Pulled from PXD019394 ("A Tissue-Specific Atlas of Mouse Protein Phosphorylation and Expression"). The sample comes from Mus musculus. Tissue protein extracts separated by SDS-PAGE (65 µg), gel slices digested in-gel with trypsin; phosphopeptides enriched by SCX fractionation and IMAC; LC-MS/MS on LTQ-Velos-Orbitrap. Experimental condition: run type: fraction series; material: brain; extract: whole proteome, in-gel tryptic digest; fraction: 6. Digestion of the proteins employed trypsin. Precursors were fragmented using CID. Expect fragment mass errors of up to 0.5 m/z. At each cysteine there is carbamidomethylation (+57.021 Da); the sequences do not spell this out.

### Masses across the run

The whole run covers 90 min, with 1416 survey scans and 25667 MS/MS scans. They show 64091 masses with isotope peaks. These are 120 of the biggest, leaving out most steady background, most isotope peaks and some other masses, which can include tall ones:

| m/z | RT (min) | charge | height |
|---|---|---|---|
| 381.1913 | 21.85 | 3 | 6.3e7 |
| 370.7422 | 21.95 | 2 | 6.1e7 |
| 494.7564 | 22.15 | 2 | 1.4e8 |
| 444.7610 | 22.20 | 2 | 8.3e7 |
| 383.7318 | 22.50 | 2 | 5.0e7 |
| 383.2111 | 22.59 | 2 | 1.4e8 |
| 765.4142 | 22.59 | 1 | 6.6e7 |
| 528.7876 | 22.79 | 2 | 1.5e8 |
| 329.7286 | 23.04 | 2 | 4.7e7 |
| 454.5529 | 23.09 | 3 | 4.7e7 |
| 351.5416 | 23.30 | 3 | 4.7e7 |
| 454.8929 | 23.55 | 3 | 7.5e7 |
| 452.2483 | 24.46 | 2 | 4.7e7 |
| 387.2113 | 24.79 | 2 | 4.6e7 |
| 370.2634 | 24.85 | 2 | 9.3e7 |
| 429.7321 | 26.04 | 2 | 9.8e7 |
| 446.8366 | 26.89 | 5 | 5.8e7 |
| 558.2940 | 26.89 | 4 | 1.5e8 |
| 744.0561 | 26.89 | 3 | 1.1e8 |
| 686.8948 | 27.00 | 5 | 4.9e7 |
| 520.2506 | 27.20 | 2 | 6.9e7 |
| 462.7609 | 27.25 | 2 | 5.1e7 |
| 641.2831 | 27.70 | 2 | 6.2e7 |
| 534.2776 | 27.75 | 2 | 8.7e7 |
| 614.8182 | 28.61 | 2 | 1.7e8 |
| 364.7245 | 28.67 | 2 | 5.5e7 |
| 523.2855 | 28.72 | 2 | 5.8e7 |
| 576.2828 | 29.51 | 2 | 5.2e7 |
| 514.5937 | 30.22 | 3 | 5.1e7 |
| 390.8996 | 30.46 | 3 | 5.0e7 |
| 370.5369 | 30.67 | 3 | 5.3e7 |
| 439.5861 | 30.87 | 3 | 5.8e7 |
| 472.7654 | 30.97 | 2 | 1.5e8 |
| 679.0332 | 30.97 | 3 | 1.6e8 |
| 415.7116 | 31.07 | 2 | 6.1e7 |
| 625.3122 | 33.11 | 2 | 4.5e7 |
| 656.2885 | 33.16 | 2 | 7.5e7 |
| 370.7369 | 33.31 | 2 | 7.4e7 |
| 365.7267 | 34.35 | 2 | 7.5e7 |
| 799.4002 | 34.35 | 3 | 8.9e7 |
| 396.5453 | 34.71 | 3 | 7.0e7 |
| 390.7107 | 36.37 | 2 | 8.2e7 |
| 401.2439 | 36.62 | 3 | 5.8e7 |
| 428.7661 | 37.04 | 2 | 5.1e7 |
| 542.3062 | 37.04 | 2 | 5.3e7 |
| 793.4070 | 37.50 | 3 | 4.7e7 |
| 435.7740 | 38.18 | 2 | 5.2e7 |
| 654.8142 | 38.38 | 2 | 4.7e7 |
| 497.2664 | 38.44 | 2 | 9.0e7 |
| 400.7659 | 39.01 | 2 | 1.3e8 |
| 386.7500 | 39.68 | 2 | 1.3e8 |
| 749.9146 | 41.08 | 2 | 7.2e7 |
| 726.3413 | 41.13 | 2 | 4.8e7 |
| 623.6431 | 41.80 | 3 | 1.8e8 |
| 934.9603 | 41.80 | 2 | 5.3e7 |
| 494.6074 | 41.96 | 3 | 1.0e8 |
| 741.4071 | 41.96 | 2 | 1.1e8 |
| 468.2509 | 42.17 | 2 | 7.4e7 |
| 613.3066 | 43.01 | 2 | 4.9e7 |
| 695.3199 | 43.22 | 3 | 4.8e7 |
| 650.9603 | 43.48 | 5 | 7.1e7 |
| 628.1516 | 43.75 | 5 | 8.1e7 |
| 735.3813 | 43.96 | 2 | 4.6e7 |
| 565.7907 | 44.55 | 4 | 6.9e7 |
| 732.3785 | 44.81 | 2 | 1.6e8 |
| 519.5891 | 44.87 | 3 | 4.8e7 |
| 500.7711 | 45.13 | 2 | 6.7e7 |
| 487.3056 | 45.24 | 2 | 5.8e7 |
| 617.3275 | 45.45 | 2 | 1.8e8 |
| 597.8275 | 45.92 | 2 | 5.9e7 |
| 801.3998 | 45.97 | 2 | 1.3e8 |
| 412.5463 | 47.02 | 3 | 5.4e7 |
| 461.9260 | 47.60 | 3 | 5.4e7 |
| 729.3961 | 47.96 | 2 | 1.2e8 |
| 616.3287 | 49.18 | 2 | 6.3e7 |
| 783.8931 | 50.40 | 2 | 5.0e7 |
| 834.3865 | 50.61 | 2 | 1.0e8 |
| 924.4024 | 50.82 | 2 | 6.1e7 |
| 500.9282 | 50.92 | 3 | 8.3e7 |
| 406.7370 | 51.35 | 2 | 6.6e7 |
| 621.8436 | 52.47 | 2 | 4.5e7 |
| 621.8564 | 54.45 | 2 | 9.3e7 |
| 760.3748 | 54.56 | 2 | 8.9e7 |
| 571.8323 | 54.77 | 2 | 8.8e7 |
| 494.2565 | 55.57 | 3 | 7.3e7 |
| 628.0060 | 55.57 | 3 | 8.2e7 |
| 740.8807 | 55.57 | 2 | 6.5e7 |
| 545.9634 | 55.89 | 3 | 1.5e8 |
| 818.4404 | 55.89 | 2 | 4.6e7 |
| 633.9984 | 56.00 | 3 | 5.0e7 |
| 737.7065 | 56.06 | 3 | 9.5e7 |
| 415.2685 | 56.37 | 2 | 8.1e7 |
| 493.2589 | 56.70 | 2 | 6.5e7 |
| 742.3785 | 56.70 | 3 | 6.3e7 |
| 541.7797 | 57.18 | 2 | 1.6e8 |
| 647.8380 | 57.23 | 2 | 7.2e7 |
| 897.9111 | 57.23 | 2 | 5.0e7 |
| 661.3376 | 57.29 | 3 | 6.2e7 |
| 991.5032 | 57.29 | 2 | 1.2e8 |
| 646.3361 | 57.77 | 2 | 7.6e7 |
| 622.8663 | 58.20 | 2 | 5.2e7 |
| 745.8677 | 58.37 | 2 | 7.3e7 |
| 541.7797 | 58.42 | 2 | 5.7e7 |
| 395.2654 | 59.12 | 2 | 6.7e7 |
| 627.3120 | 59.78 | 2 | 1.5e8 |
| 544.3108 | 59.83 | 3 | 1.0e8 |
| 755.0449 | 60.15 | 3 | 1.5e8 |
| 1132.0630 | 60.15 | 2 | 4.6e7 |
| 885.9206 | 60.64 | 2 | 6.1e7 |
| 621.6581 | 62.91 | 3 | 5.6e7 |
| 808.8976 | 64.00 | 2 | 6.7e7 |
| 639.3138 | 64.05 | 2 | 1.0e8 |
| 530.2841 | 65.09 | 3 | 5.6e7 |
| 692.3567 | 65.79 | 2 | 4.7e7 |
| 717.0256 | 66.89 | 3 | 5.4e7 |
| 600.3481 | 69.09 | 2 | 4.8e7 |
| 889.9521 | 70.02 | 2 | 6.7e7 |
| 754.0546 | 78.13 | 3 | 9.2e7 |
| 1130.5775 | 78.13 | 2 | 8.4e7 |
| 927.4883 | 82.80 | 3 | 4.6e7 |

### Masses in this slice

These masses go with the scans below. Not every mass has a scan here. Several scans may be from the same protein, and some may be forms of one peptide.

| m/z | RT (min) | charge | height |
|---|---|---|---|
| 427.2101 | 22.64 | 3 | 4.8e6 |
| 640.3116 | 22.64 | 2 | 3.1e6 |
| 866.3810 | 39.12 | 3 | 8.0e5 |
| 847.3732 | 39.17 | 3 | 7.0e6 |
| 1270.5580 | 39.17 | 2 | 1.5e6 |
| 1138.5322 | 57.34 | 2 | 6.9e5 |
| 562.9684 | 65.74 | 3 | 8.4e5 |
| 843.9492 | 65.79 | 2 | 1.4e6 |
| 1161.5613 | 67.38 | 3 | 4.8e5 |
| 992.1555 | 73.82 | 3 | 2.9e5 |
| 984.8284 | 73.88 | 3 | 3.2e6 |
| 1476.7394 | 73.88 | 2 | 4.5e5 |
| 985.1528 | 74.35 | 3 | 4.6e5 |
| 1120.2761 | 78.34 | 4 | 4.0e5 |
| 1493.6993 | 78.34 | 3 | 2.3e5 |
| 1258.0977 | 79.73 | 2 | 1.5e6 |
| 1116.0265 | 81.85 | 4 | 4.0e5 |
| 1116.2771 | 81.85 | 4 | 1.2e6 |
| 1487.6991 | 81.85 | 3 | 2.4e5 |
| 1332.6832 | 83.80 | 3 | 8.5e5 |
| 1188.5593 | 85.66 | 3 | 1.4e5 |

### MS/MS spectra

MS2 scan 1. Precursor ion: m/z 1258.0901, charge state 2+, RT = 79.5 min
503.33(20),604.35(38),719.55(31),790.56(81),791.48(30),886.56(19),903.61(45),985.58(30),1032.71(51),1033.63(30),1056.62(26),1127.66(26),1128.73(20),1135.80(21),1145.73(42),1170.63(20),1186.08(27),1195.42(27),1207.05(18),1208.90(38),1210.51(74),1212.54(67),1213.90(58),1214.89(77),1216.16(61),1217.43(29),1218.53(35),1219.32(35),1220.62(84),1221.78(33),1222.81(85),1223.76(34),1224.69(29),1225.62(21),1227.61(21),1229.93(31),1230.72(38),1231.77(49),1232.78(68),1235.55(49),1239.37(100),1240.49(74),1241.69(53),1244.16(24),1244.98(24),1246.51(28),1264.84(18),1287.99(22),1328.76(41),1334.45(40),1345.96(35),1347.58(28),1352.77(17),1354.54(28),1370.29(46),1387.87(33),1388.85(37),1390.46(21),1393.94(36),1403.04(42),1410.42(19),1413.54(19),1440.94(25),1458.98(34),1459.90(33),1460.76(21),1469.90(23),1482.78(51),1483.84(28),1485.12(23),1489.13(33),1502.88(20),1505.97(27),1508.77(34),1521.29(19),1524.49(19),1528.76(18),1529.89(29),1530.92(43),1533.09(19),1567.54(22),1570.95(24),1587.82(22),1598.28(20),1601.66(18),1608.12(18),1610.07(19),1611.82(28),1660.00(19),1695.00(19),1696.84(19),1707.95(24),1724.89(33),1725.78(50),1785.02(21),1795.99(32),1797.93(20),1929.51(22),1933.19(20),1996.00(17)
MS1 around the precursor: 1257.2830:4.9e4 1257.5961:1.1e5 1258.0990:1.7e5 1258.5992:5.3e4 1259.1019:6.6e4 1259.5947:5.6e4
Peak labels: y8 (790.56) | b14 (1482.78) | y10 (1032.71) | y9 (903.61) | y11 (1145.73) | y6 (604.35) | y14 (1458.98) | y14+i (1459.90) | y13 (1387.87) | b16 (1724.89) | b17 (1795.99) | y7 (719.55) | y10+i (1033.63) | y8+i (791.48) | b9 (985.58) | y15 (1529.89) | b15 (1611.82) | b14+i (1483.84) | b10 (1056.62) | b11 (1127.66) | y14-H2O (1440.94) | b16-NH3 (1707.95) | y5 (503.33) | b11+i (1128.73) | b8 (886.56) | b13-NH3 (1352.77)
Proposed peptide: DQAQEDAQVAAEILEIADTPSGDK isolated at M+1
Confidence in the match: 85%
From: Annexin A6 (Anxa6, P14824)

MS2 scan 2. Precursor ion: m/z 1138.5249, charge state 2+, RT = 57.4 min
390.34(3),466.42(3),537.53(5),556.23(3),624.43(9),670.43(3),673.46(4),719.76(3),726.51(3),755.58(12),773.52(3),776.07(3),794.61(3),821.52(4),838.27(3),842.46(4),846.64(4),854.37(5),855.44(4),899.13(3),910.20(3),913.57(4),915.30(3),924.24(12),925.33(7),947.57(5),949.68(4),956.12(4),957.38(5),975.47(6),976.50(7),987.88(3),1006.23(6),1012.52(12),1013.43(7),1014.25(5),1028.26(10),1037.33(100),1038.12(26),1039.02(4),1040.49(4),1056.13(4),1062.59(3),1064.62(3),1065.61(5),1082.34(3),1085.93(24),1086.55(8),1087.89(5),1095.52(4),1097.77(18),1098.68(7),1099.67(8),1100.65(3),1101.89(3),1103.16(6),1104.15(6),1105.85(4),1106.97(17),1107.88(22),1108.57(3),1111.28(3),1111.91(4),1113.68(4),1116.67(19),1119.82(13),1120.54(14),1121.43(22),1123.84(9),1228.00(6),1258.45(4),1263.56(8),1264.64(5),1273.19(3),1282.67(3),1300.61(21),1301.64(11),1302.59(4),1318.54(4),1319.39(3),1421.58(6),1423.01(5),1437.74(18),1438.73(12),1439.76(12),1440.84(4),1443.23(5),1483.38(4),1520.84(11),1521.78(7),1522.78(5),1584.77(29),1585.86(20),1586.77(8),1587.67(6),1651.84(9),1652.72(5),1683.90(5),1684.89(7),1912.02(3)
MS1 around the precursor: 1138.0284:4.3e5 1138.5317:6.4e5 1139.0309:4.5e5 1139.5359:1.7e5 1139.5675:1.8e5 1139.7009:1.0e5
Peak labels: y18²⁺ (1037.33) | y10 (1012.52) | y13+i (1439.76) | y13 (1438.73) | y7 (755.58) | y12 (1301.64) | y6 (624.43) | b13 (1521.78) | y15 (1684.89) | y10+i (1013.43) | b8 (975.47) | a8 (947.57) | b13+i (1522.78) | b10 (1264.64) | b6-H2O (673.46) | y12+i (1302.59) | b17 (1912.02) | y4 (466.42)
Proposed peptide: TTPEYVFHCQ(+0.98)SAVMSATFAK
Confidence in the match: 50%
Close rivals: TTPEYVFHCQSAVMSATFAK isolated at M+1 45%
From: Cytoplasmic dynein 1 intermediate chain 2 (Dync1i2, O88487)

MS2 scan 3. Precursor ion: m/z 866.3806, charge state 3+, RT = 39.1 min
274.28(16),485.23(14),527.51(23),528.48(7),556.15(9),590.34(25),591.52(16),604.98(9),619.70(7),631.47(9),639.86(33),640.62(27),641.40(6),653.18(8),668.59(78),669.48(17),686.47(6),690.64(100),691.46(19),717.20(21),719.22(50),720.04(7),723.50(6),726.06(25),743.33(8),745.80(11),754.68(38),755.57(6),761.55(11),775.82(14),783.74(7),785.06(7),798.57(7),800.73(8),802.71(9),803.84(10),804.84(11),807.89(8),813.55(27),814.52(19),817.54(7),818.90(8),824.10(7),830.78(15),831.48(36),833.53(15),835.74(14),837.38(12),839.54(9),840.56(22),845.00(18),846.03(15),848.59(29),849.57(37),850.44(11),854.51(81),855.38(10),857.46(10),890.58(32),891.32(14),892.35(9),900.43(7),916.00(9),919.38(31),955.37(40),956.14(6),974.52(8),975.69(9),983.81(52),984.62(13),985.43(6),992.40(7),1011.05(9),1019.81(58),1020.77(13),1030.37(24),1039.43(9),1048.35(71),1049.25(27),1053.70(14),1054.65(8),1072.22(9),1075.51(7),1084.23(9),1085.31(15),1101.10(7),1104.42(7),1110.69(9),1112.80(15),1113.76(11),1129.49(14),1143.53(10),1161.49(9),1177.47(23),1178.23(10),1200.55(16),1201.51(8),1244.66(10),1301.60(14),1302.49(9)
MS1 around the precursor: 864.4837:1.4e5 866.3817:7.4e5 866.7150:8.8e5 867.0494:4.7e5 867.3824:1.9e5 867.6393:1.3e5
Peak labels: no ion series assigned
Proposed peptide: unassigned

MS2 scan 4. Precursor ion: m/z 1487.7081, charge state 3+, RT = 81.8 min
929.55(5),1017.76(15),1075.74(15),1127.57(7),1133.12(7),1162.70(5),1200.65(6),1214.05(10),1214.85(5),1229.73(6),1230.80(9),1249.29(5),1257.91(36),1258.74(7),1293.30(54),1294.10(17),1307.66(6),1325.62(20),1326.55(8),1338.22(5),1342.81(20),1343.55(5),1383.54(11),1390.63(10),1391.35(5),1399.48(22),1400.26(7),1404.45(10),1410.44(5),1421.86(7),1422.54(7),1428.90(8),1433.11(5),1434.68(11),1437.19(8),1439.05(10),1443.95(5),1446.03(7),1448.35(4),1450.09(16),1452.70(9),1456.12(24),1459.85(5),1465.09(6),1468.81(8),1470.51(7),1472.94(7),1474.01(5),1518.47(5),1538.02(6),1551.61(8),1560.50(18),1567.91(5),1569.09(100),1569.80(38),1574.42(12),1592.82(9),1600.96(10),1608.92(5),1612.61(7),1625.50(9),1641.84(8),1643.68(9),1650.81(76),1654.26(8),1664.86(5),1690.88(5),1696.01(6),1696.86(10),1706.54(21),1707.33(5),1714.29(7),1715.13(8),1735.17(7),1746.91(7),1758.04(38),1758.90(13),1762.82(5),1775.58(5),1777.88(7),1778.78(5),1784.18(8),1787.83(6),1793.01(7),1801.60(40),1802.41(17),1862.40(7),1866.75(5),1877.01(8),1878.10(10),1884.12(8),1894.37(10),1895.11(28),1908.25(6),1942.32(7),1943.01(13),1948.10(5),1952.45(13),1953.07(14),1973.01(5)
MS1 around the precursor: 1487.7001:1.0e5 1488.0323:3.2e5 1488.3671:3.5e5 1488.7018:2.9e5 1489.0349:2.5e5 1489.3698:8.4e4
Peak labels: y28²⁺ (1569.09) | y23²⁺ (1293.30) | y32²⁺ (1801.60) | y31²⁺ (1758.04) | y22²⁺ (1257.91) | y26²⁺ (1456.12) | y25²⁺ or b24²⁺ (1399.48) | y24²⁺ (1342.81) | b11 (1325.62) | y19²⁺ (1075.74) | y21²⁺ or b21²⁺ (1214.05) | y33²⁺ (1894.37) | b16+i (1878.10) | y14 (1592.82) | b11+i (1326.55) | b13 (1551.61) | b16 (1877.01) | b12 (1422.54) | b15 (1777.88) | y11 (1229.73) | b11-H2O (1307.66) | b17 (1948.10) | b10 (1162.70) | b14 (1664.86) | b15+i (1778.78)
Proposed peptide: VVSCLDWSSQYPELLVASYNNNEEAPHEPDGVALVWNMK
Confidence in the match: 90%
From: Cytoplasmic dynein 1 intermediate chain 2 (Dync1i2, O88487)

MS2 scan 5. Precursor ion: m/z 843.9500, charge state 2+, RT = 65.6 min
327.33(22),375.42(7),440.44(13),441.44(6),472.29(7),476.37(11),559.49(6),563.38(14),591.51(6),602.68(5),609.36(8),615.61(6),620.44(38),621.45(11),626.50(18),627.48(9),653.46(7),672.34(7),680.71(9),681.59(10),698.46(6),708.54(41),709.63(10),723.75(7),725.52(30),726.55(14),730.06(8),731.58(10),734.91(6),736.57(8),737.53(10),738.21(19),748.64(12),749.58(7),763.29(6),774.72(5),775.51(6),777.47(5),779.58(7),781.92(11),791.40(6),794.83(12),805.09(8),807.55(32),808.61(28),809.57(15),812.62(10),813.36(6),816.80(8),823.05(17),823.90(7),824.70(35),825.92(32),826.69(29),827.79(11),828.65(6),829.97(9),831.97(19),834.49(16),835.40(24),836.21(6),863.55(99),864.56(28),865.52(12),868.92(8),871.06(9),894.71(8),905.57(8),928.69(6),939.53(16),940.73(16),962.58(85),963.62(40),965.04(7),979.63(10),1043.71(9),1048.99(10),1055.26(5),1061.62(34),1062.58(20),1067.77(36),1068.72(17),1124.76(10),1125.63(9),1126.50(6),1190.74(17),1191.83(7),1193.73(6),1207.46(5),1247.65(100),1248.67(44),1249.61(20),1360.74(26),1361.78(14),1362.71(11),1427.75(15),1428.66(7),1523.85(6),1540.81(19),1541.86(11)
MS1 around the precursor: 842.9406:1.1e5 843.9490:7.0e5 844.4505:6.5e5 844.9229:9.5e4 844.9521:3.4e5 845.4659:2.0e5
Peak labels: y12 (1247.65) | y8 (863.55) | y9 (962.58) | y12+i (1248.67) | b7-NH3 (708.54) | y9+i (963.62) | y6 (620.44) | b10 (1067.77) | b8 (824.70) | y10 (1061.62) | b8-NH3 (807.55) | b7 (725.52) | y8+i (864.56) | y13 (1360.74) | b3 (327.33) | y10+i (1062.58) | b15 (1540.81) | b6 (626.50) | y11 (1190.74) | b10+i (1068.72) | b9 (939.53) | b14 (1427.75) | y5 (563.38) | y13+i (1361.78) | b7+i (726.55) | b4 (440.44) | b15+i (1541.86) | y6+i (621.45) | y4 (476.37) | b7-NH3+i (709.63) | b11 (1124.76) | y14²⁺ (737.53) | b6+i (627.48) | b11+i (1125.63) | b6-NH3 (609.36) | y3 (375.42) | y11+i (1191.83) | b14+i (1428.66) | b15-NH3 (1523.85) | b12-H2O (1193.73)
Proposed peptide: VNIIGEVVDQGSTDLK
Confidence in the match: 99%
From: Gamma-adducin (Add3, Q9QYB5)

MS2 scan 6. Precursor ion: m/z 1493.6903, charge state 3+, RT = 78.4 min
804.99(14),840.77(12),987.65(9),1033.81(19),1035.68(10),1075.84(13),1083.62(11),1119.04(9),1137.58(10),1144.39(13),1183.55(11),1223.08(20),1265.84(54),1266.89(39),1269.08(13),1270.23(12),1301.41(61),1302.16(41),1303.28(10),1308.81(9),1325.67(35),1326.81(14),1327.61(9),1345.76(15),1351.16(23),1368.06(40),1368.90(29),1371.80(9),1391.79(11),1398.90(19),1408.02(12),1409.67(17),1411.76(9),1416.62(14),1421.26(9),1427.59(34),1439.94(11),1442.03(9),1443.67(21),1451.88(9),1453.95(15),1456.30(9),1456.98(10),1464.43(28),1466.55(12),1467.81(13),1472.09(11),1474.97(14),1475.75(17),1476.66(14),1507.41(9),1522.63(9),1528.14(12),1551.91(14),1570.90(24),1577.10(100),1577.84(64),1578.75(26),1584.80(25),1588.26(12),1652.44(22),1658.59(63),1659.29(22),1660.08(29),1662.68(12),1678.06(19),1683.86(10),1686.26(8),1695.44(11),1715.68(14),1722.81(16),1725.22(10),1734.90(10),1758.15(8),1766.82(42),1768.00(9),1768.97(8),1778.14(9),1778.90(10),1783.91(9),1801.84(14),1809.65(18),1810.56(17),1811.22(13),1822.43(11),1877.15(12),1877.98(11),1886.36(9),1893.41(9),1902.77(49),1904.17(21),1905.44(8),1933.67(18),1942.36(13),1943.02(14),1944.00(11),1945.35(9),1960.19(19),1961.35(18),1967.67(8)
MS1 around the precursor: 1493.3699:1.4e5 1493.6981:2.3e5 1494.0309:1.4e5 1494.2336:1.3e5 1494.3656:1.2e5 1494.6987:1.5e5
Peak labels: y28²⁺ (1577.10) | y29²⁺ (1658.59) | y23²⁺ (1301.41) | y22²⁺ (1265.84) | y33²⁺ (1902.77) | y31²⁺ (1766.82) | b11 (1325.67) | y37³⁺ (1427.59) | y26²⁺ (1464.43) | y24²⁺ (1351.16) | y30²⁺ (1722.81) | b35²⁺ (1943.02) | b11+i (1326.81) | y19²⁺ (1083.62) | b34²⁺ (1893.41)
Proposed peptide: VVSCLDWSSQYPELLVASYN(+0.98)NNEEAPHEPDGVALVWNM(+15.99)K isolated at M+1
Confidence in the match: 45%
Close rivals: VVSCLDWSSQYPELLVASYNN(+0.98)NEEAPHEPDGVALVWNM(+15.99)K isolated at M+1 20%; VVSCLDWSSQYPELLVASYNNN(+0.98)EEAPHEPDGVALVWNM(+15.99)K isolated at M+1 20%
From: Cytoplasmic dynein 1 intermediate chain 2 (Dync1i2, O88487)

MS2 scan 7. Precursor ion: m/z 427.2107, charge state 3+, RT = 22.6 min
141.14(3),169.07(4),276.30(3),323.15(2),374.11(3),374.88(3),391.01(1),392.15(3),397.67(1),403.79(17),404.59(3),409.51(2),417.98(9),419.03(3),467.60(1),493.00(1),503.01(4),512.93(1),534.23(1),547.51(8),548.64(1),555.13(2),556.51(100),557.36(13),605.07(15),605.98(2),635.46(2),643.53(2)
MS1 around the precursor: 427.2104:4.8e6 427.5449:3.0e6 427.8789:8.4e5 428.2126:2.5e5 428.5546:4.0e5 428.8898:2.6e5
Peak labels: y9²⁺ (556.51) | y10³⁺ (403.79) | y10²⁺ (605.07) | y9-H2O²⁺ (547.51) | b9²⁺ (503.01) | b2 (169.07) | y2 (276.30) | a2 (141.14) | b6²⁺ (323.15)
Proposed peptide: APPHELTEEEK
Confidence in the match: 99%
From: Cytoplasmic dynein 1 intermediate chain 2 (Dync1i2, O88487)

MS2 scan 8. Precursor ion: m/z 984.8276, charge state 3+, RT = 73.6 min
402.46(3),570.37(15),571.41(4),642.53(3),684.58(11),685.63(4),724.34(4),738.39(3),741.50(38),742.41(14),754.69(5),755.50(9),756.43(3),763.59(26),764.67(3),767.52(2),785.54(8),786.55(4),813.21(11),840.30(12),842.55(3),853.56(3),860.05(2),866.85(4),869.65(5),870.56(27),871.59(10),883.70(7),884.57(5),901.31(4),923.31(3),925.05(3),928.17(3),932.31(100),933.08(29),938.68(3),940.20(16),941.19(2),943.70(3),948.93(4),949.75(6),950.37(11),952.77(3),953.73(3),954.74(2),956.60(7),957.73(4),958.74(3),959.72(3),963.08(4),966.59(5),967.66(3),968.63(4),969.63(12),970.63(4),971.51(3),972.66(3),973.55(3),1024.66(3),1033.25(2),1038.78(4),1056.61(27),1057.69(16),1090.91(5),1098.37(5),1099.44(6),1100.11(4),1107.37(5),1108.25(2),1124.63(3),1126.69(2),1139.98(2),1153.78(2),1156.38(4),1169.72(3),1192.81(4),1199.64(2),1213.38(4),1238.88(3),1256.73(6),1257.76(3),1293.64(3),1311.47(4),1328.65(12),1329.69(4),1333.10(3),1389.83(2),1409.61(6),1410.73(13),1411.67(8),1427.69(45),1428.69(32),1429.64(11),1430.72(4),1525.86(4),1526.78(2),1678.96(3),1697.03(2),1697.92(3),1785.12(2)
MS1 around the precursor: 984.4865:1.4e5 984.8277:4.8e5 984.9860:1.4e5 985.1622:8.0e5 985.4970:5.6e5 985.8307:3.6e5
Peak labels: b12 (1427.69) | y7 (741.50) | b12+i (1428.69) | y8 (870.56) | y10 (1056.61) | y15²⁺ (763.59) | b17-H2O²⁺ (940.20) | y10+i (1057.69) | y5 (570.37) | y7+i (742.41) | b12-NH3 (1410.73) | y9 (969.63) | b11 (1328.65) | y16²⁺ (813.21) | y6 (684.58) | y8+i (871.59) | b6 (755.50) | b12-NH3+i (1411.67) | y12 (1256.73) | b8-NH3 (966.59) | b7 (869.65) | y6+i (685.63) | b11+i (1329.69) | y9+i (970.63) | y5+i (571.41) | y15 (1525.86) | y11 (1169.72) | y18²⁺ (928.17) | b6+i (756.43) | b5 (642.53) | y3 (402.46) | b8-NH3+i (967.66) | y12+i (1257.76) | y15+i (1526.78) | b26²⁺ (1389.83) | b10 (1199.64) | b15 (1697.03)
Proposed peptide: LDLWNLNNDTEVPTASISVEGNPALNR
Confidence in the match: 99%
From: Cytoplasmic dynein 1 intermediate chain 2 (Dync1i2, O88487)

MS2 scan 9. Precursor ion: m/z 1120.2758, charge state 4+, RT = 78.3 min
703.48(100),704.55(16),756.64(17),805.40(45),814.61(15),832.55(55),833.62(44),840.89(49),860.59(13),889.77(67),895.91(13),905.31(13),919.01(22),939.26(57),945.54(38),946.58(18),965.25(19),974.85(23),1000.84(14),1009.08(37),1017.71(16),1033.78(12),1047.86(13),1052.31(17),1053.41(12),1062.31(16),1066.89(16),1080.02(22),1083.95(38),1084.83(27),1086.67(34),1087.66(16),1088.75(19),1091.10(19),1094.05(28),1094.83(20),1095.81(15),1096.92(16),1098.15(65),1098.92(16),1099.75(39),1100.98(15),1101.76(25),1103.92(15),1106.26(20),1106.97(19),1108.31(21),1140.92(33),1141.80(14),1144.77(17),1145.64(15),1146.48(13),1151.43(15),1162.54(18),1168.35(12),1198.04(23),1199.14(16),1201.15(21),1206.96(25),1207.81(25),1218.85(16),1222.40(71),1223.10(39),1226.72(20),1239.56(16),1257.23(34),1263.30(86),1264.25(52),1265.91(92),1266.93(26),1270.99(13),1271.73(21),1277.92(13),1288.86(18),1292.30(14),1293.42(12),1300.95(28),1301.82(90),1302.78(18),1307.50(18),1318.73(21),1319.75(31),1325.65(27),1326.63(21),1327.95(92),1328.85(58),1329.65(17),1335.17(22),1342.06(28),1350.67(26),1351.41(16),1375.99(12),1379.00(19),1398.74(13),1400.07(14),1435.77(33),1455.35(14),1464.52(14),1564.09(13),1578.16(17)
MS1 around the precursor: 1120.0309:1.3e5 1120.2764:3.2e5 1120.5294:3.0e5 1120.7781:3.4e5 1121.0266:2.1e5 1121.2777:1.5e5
Against scan 4, this peptide measures about 16.97 Da heavier. Recurring here: that scan's b10 and b11. Shifted by that mass, divided by the ion's charge: that scan's y19²⁺ to 1083.95, y22²⁺ to 1265.91, y23²⁺ to 1301.82, y24²⁺ to 1351.41, y26²⁺ to 1464.52.
Peak labels: y22²⁺ (1265.91) | y23²⁺ (1301.82) | y21²⁺ (1222.40) | y15²⁺ (840.89) | y14²⁺ (805.40) | b19²⁺ (1099.75) | y19²⁺ (1083.95) | y20²⁺ (1140.92) | b11 (1325.65) | b23²⁺ (1335.17) | b11+i (1326.63) | b10 (1162.54) | b11-H2O or y34³⁺ (1307.50) | y24²⁺ (1351.41) | y26²⁺ (1464.52)
Proposed peptide: VVSCLDWSSQYPELLVASYNNNEEAPHEPDGVALVWN(+0.98)M(+15.99)K
Confidence in the match: 70%
From: Cytoplasmic dynein 1 intermediate chain 2 (Dync1i2, O88487), if the peptide is right

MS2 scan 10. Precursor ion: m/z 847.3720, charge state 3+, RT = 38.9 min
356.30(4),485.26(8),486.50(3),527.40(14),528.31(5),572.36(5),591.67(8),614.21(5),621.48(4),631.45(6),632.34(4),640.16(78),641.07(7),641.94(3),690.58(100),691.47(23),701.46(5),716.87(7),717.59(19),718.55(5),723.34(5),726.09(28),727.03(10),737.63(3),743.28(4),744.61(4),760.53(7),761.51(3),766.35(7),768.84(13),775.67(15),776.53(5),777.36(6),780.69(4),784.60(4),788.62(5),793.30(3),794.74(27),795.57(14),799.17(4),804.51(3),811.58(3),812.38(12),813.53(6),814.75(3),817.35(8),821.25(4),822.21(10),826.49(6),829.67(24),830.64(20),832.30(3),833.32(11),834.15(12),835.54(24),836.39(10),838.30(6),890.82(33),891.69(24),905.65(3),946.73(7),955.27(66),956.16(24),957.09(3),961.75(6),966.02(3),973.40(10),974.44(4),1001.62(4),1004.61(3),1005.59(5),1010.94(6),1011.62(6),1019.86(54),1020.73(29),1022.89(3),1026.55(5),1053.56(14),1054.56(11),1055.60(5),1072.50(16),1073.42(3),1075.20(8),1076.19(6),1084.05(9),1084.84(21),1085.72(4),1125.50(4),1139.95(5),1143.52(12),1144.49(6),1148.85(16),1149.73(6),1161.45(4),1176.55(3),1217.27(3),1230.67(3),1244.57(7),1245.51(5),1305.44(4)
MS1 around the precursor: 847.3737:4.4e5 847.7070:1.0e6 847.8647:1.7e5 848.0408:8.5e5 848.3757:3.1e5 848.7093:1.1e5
Peak labels: y12²⁺ (690.58) | y11²⁺ (640.16) | y17²⁺ or b17²⁺ (955.27) | y18²⁺ (1019.86) | b16²⁺ or y16²⁺ (890.82) | y13²⁺ (726.09) | b9-H2O (1072.50) | y20²⁺ (1148.85) | y14²⁺ (775.67) | y9 (1053.56) | y9²⁺ (527.40) | b10-H2O (1143.52) | y15²⁺ (833.32) | y9+i (1054.56) | b8-H2O (973.40) | y19²⁺ (1084.05) | b4-H2O (485.26) | b10-H2O+i (1144.49) | b8-H2O+i (974.44) | b10 (1161.45) | b9-H2O+i (1073.42)
Proposed peptide: EDEEEEDDVATPKPPVEPEEEK
Confidence in the match: 99%
From: Cytoplasmic dynein 1 intermediate chain 2 (Dync1i2, O88487)

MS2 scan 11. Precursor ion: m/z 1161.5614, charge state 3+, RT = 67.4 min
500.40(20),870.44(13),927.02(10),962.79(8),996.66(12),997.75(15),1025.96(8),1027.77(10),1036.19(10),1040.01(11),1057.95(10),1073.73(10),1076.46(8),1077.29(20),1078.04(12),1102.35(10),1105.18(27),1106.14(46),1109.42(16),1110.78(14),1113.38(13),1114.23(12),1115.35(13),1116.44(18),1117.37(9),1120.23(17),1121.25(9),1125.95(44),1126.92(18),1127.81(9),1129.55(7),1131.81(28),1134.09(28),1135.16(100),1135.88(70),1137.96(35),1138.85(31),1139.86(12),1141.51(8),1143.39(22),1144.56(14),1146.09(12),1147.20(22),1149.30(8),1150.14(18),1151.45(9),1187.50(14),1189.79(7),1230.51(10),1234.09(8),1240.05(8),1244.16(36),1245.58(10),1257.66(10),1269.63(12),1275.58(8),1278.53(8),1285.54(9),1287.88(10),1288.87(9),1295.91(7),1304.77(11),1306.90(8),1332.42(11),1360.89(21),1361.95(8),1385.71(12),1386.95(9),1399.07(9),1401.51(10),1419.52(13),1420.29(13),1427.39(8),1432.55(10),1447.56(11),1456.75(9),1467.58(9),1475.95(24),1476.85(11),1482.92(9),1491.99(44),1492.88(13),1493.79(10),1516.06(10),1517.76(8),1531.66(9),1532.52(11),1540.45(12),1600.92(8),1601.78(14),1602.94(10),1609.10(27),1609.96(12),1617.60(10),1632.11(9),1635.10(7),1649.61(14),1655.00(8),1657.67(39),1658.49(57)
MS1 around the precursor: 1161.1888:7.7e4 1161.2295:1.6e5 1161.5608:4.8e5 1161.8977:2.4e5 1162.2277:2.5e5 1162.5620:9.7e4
Peak labels: b25²⁺ (1491.99) | y27²⁺ (1657.67) | b21²⁺ (1244.16) | y28³⁺ (1137.96) | y4 (500.40) | y9 (1109.42) | b20²⁺ (1187.50) | y13 (1601.78) | y11 (1385.71) | y21²⁺ (1304.77) | b22²⁺ (1287.88) | y13+i (1602.94) | y20²⁺ (1240.05) | b28²⁺ (1655.00) | b22-H2O²⁺ (1278.53)
Proposed peptide: APPHELTEEEKQ(+0.98)QILHSEEFLSFFDHSTR
Confidence in the match: 40%
Close rivals: APPHELTEEEKQQ(+0.98)ILHSEEFLSFFDHSTR 40%
From: Cytoplasmic dynein 1 intermediate chain 2 (Dync1i2, O88487), if the peptide is right

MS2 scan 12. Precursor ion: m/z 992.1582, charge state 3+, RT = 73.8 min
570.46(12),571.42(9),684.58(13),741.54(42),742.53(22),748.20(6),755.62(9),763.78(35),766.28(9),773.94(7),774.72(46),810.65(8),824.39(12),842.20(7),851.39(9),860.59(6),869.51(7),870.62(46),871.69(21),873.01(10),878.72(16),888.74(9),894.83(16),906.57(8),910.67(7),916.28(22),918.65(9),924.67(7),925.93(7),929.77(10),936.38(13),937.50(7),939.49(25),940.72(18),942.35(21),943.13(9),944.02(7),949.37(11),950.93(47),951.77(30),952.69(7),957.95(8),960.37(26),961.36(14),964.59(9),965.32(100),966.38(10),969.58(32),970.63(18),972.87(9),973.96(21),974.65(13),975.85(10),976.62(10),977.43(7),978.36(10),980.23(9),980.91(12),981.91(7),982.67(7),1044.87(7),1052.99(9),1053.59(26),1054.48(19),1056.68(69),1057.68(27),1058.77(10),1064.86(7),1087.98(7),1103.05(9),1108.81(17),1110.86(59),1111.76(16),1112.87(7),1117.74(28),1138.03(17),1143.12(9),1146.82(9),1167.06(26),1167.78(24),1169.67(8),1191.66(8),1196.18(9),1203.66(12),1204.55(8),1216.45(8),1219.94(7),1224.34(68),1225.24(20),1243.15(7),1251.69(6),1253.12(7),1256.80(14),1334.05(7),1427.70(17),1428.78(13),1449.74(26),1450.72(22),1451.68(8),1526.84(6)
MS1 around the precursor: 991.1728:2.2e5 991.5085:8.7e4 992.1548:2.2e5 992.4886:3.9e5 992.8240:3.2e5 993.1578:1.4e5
Relative to scan 8, this peptide measures about 21.99 Da heavier. The peaks in common include scan 8's y6, y7, y8, y9, y10, y11, y12 and y15²⁺. Shifted by that mass: scan 8's b12 to 1449.74.
Peak labels: y10 (1056.68) | y23²⁺ (1224.34) | y21²⁺ (1110.86) | b17-H2O²⁺ (950.93) | y8 (870.62) | y7 (741.54) | y15²⁺ (763.78) | y9 (969.58) | b20²⁺ (1117.74) | y10+i (1057.68) | b12 (1449.74) | b17²⁺ (960.37) | b12+i (1450.72) | y7+i (742.53) | y8+i (871.69) | y9+i (970.63) | b20-H2O²⁺ (1108.81) | y12 (1256.80) | y6 (684.58) | y5 (570.46) | y17²⁺ (888.74) | b6 (755.62) | y11 (1169.67) | b7 (869.51) | b13²⁺ (773.94) | b23²⁺ (1251.69)
Proposed peptide: LDLWNLNNDTEVPTASISVEGNPALNR plus a sodium ion in place of a proton (+21.982 Da), site not determined
Confidence in the match: 90%
From: Cytoplasmic dynein 1 intermediate chain 2 (Dync1i2, O88487)

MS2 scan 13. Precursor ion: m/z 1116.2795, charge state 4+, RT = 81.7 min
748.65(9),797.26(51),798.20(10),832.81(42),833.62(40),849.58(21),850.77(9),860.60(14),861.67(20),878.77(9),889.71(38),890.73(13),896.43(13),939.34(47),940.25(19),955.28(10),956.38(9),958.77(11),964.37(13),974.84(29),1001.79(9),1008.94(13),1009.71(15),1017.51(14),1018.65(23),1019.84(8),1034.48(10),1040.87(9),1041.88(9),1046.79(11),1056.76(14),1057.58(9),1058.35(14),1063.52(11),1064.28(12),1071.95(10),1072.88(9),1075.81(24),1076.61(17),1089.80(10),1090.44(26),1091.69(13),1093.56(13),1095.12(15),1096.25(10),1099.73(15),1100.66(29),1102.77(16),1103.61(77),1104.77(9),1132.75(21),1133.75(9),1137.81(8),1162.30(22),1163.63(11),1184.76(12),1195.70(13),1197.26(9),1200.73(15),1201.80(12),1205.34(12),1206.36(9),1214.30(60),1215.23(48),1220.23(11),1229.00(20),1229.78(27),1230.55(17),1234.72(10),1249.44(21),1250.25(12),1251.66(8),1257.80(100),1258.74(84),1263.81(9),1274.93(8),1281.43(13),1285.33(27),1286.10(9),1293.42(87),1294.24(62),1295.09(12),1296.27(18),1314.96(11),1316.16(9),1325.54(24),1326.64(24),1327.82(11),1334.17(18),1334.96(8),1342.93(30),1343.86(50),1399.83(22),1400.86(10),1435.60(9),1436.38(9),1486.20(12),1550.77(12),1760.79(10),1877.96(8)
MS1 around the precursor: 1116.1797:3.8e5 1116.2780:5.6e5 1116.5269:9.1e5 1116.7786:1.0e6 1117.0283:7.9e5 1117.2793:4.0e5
Peak labels: y22²⁺ (1257.80) | y23²⁺ (1293.42) | y21²⁺ (1214.30) | y14²⁺ (797.26) | y24²⁺ (1342.93) | y11 (1229.78) | y19²⁺ (1075.81) | b11 (1325.54) | y20²⁺ or y10 (1132.75) | b19²⁺ (1099.73) | y9 (1017.51) | b9 (1034.48) | b15-NH3 (1760.79)
Proposed peptide: VVSCLDWSSQYPELLVASYNNNEEAPHEPDGVALVWNMK isolated at M+1
Confidence in the match: 35%
Close rivals: VVSCLDWSSQYPELLVASYNNNEEAPHEPDGVALVWN(+0.98)MK 15%; VVSCLDWSSQYPELLVASYNN(+0.98)NEEAPHEPDGVALVWNMK 10%; VVSCLDWSSQ(+0.98)YPELLVASYNNNEEAPHEPDGVALVWNMK 10%
From: Cytoplasmic dynein 1 intermediate chain 2 (Dync1i2, O88487), if the peptide is right

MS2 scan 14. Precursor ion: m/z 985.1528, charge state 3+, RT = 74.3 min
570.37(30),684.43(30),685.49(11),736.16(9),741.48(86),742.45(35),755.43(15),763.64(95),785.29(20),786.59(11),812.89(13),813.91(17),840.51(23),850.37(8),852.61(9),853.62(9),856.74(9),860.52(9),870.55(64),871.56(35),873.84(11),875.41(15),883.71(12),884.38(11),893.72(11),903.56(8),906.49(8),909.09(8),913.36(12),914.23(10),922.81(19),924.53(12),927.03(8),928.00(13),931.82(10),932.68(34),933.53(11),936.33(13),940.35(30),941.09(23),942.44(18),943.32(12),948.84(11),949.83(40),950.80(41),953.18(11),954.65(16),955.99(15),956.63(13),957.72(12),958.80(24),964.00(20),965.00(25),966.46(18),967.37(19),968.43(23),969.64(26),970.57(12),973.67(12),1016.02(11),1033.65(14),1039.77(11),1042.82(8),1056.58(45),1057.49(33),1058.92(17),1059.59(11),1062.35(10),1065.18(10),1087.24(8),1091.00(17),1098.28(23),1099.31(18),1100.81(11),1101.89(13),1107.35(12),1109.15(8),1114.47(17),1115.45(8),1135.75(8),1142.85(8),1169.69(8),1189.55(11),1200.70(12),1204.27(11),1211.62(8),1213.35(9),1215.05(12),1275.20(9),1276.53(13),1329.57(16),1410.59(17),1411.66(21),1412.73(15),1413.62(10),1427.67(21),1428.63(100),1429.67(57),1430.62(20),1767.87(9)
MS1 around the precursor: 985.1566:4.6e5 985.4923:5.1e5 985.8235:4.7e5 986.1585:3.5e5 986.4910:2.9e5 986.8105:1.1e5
Relative to scan 8, the neutral mass is about 0.98 Da heavier. The peaks in common include scan 8's y6, y7, y8, y9, y10, y11, y16²⁺ and y18²⁺.
Peak labels: b12 or y14 (1428.63) | y15²⁺ or b13²⁺ (763.64) | y7 (741.48) | y8 (870.55) | y10 (1056.58) | b17²⁺ (949.83) | y7+i (742.45) | y8+i (871.56) | y10+i (1057.49) | y6 (684.43) | y5 (570.37) | y9 (969.64) | b8-H2O (966.46) | b14²⁺ (813.91) | b11 (1329.57) | b6 (755.43) | y16²⁺ (812.89) | y18²⁺ (928.00) | y9+i (970.57) | b20²⁺ (1107.35) | b10 (1200.70) | y6+i (685.49) | b19²⁺ or y20²⁺ (1042.82) | y11 (1169.69) | b21²⁺ (1135.75)
Proposed peptide: LDLWNLNN(+0.98)DTEVPTASISVEGNPALNR
Confidence in the match: 50%
Close rivals: LDLWNLN(+0.98)NDTEVPTASISVEGNPALNR 35%; LDLWN(+0.98)LNNDTEVPTASISVEGNPALNR 10%
From: Cytoplasmic dynein 1 intermediate chain 2 (Dync1i2, O88487)

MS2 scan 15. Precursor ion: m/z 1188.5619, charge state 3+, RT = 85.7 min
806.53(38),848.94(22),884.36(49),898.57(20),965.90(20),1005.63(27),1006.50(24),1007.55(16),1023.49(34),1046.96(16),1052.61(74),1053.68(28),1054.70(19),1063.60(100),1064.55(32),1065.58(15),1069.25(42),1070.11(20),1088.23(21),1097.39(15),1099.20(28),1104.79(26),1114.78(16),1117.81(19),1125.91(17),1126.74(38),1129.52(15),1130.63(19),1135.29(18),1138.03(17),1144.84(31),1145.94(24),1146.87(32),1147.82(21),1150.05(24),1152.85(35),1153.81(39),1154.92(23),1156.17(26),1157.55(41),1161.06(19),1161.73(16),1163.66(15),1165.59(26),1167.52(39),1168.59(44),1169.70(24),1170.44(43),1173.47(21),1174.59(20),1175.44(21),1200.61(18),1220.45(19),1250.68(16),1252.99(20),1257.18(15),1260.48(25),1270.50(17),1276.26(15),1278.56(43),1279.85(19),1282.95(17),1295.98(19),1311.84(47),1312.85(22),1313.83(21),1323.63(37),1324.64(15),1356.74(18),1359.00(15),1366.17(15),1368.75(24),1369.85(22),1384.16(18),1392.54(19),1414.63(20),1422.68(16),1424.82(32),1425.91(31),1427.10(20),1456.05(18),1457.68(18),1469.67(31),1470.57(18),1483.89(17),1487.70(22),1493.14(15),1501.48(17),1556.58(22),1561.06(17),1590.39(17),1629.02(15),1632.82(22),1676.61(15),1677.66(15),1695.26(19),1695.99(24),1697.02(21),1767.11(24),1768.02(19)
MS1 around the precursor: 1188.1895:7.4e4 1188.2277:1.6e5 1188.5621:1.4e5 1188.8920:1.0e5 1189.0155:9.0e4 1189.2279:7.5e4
Peak labels: y9 (1063.60) | b17²⁺ (884.36) | b12 (1311.84) | b23²⁺ (1278.56) | y6 (806.53) | b13 (1424.82) | y9+i (1064.55) | b13+i (1425.91) | y12 (1469.67) | b20²⁺ (1104.79) | b16 (1695.99) | b17 (1767.11) | b12+i (1312.85) | y13 (1632.82) | b16+i (1697.02) | b18²⁺ (965.90) | b17+i (1768.02) | y12+i (1470.57) | y22²⁺ (1282.95)
Proposed peptide: CGILPISQESLILGDVAYYDYQGSLDEEEER isolated at M+2
Confidence in the match: 85%
From: Gamma-adducin (Add3, Q9QYB5)

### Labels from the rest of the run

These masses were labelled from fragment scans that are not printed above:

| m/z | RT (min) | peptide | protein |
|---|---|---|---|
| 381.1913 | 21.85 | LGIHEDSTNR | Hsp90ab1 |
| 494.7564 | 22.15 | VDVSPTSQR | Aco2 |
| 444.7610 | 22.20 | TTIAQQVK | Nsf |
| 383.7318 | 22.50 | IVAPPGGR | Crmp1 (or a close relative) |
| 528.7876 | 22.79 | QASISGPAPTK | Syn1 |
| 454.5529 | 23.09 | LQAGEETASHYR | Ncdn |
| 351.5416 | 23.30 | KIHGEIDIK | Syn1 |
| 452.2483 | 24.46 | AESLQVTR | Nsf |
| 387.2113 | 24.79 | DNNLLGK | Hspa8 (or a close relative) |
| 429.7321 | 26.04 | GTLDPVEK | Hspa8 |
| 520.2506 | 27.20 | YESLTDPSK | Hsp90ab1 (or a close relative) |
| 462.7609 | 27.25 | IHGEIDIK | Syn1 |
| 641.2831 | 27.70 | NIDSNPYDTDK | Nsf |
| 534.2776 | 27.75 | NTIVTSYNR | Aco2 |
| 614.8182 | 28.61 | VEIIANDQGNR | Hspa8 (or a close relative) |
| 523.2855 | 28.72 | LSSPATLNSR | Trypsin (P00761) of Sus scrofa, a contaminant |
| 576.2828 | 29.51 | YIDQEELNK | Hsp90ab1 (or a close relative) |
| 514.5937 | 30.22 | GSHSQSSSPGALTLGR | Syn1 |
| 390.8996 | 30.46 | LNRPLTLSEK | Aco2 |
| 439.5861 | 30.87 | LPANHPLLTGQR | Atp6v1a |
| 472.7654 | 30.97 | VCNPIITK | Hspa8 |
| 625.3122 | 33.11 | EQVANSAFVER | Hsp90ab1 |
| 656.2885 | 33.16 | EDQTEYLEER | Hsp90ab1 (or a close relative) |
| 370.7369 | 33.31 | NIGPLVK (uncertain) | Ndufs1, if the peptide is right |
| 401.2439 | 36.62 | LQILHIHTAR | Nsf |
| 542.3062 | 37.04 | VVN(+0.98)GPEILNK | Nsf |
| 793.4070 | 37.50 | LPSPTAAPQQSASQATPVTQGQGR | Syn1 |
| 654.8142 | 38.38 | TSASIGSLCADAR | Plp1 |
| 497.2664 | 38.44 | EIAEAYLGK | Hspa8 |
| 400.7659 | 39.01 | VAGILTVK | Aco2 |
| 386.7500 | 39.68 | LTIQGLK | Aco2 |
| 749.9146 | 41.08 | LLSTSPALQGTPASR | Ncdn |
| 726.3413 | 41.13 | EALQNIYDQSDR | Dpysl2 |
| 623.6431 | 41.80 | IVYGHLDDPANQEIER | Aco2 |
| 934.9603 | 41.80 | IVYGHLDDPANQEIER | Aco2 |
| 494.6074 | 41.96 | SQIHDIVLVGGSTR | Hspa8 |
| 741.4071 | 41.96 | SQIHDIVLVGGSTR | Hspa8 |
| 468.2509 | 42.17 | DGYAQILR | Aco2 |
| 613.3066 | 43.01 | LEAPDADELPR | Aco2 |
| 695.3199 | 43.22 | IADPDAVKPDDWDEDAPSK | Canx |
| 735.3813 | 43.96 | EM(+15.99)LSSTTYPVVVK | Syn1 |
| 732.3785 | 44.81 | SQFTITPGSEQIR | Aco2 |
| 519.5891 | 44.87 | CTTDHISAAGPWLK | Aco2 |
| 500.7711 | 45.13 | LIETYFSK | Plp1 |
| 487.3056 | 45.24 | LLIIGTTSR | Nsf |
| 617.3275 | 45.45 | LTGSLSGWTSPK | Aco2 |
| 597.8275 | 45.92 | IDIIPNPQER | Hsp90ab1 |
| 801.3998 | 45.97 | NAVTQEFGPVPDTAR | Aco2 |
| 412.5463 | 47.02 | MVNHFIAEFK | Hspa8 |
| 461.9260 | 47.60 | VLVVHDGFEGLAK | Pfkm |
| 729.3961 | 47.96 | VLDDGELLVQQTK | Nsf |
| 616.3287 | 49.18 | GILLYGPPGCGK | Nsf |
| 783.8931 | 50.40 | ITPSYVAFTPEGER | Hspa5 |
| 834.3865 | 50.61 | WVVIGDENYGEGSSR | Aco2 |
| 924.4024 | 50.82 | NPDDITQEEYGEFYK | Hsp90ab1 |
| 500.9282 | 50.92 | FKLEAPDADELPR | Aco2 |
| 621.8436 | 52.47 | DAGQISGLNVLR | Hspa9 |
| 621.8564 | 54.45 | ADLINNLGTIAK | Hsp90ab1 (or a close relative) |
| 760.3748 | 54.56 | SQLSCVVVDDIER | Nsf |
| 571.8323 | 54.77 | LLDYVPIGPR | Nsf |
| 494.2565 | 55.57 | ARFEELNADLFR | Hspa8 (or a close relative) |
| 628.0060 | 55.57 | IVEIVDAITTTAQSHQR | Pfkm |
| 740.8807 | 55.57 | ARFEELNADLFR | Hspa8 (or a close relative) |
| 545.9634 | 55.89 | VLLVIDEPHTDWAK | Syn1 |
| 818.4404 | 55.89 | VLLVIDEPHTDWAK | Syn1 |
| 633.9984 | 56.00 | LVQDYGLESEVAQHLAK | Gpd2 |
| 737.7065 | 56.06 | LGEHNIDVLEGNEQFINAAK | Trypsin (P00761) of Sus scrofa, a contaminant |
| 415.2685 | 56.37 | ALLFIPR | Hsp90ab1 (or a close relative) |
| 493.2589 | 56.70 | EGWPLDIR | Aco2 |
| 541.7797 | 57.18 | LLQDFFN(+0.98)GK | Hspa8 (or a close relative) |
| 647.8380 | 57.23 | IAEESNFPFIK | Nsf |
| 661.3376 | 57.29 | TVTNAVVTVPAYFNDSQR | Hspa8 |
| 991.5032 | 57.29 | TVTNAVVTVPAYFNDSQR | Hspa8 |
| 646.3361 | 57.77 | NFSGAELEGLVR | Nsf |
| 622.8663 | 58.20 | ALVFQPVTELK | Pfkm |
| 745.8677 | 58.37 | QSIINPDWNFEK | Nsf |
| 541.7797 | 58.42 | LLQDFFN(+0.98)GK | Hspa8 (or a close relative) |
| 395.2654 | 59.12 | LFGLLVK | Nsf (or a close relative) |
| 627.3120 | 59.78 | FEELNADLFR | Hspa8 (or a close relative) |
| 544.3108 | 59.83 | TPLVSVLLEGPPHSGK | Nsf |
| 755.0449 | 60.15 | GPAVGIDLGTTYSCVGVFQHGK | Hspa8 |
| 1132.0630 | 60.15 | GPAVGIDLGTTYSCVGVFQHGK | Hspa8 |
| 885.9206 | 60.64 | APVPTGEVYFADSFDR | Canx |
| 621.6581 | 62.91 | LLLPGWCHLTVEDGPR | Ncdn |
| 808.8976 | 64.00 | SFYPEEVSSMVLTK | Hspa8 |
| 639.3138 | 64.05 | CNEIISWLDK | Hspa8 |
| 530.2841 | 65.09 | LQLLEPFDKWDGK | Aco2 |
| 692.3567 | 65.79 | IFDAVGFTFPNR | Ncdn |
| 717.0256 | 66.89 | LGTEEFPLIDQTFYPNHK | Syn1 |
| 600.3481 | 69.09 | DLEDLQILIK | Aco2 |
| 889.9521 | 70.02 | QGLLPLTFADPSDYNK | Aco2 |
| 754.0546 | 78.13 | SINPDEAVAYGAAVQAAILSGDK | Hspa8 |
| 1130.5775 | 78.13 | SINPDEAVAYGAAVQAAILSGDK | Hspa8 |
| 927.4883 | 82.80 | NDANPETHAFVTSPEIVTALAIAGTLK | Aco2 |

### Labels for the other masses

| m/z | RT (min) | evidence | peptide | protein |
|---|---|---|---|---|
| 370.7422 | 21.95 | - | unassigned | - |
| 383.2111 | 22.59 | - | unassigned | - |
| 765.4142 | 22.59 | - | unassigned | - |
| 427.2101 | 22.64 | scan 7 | APPHELTEEEK | Dync1i2 |
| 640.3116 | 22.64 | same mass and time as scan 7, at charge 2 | APPHELTEEEK | Dync1i2 |
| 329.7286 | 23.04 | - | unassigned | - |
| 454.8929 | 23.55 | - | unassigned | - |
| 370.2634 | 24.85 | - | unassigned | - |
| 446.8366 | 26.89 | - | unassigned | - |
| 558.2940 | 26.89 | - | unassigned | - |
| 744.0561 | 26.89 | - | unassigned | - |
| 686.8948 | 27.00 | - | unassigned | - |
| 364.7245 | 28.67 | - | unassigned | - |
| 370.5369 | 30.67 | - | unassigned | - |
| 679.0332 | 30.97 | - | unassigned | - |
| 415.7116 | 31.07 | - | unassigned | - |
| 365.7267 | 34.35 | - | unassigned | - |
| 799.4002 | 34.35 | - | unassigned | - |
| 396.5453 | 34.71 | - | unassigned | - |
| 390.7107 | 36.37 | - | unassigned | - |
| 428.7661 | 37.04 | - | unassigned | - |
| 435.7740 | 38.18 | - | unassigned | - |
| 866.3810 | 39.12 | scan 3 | unassigned | - |
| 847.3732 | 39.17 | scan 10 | EDEEEEDDVATPKPPVEPEEEK | Dync1i2 |
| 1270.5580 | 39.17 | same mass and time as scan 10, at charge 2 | EDEEEEDDVATPKPPVEPEEEK | Dync1i2 |
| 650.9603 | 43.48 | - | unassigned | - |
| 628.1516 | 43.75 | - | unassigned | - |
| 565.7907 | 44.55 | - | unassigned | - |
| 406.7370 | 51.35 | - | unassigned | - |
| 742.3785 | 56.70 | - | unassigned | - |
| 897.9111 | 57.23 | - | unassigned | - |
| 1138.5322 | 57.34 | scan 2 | TTPEYVFHCQ(+0.98)SAVMSATFAK (uncertain) | Dync1i2 |
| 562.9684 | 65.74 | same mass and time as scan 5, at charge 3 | VNIIGEVVDQGSTDLK | Add3 |
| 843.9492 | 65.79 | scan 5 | VNIIGEVVDQGSTDLK | Add3 |
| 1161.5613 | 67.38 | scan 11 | APPHELTEEEKQ(+0.98)QILHSEEFLSFFDHSTR (only a guess) | Dync1i2, if the peptide is right |
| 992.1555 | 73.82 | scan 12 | LDLWNLNNDTEVPTASISVEGNPALNR + a sodium ion in place of a proton (+21.982 Da) (site open) | Dync1i2 |
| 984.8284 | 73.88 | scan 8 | LDLWNLNNDTEVPTASISVEGNPALNR | Dync1i2 |
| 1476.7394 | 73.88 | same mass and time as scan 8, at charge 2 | LDLWNLNNDTEVPTASISVEGNPALNR | Dync1i2 |
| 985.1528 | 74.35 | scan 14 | LDLWNLNN(+0.98)DTEVPTASISVEGNPALNR (site uncertain) | Dync1i2 |
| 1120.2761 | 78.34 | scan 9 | VVSCLDWSSQYPELLVASYNNNEEAPHEPDGVALVWN(+0.98)M(+15.99)K (uncertain) | Dync1i2, if the peptide is right |
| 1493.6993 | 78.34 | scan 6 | VVSCLDWSSQYPELLVASYN(+0.98)NNEEAPHEPDGVALVWNM(+15.99)K isolated at M+1 (uncertain) | Dync1i2 |
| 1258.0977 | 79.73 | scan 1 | DQAQEDAQVAAEILEIADTPSGDK isolated at M+1 | Anxa6 |
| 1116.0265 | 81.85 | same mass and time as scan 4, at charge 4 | VVSCLDWSSQYPELLVASYNNNEEAPHEPDGVALVWNMK | Dync1i2 |
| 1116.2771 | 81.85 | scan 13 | VVSCLDWSSQYPELLVASYNNNEEAPHEPDGVALVWNMK isolated at M+1 (only a guess) | Dync1i2, if the peptide is right |
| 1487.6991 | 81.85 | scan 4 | VVSCLDWSSQYPELLVASYNNNEEAPHEPDGVALVWNMK | Dync1i2 |
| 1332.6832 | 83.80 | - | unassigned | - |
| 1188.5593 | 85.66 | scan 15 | CGILPISQESLILGDVAYYDYQGSLDEEEER isolated at M+2 | Add3 |

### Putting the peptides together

- Scans 2, 4, 6, 7, 8, 10, 12 and 14: 5 peptides of Cytoplasmic dynein 1 intermediate chain 2 (Dync1i2, O88487). These scans cover residues 144-165, 177-187, 255-293, 297-316 and 523-549 of its 612 residues. Scans 9, 11 and 13 may belong here too.
- Scans 5 and 15: 2 peptides of Gamma-adducin (Add3, Q9QYB5). These scans cover residues 192-207 and 245-275 of its 706 residues.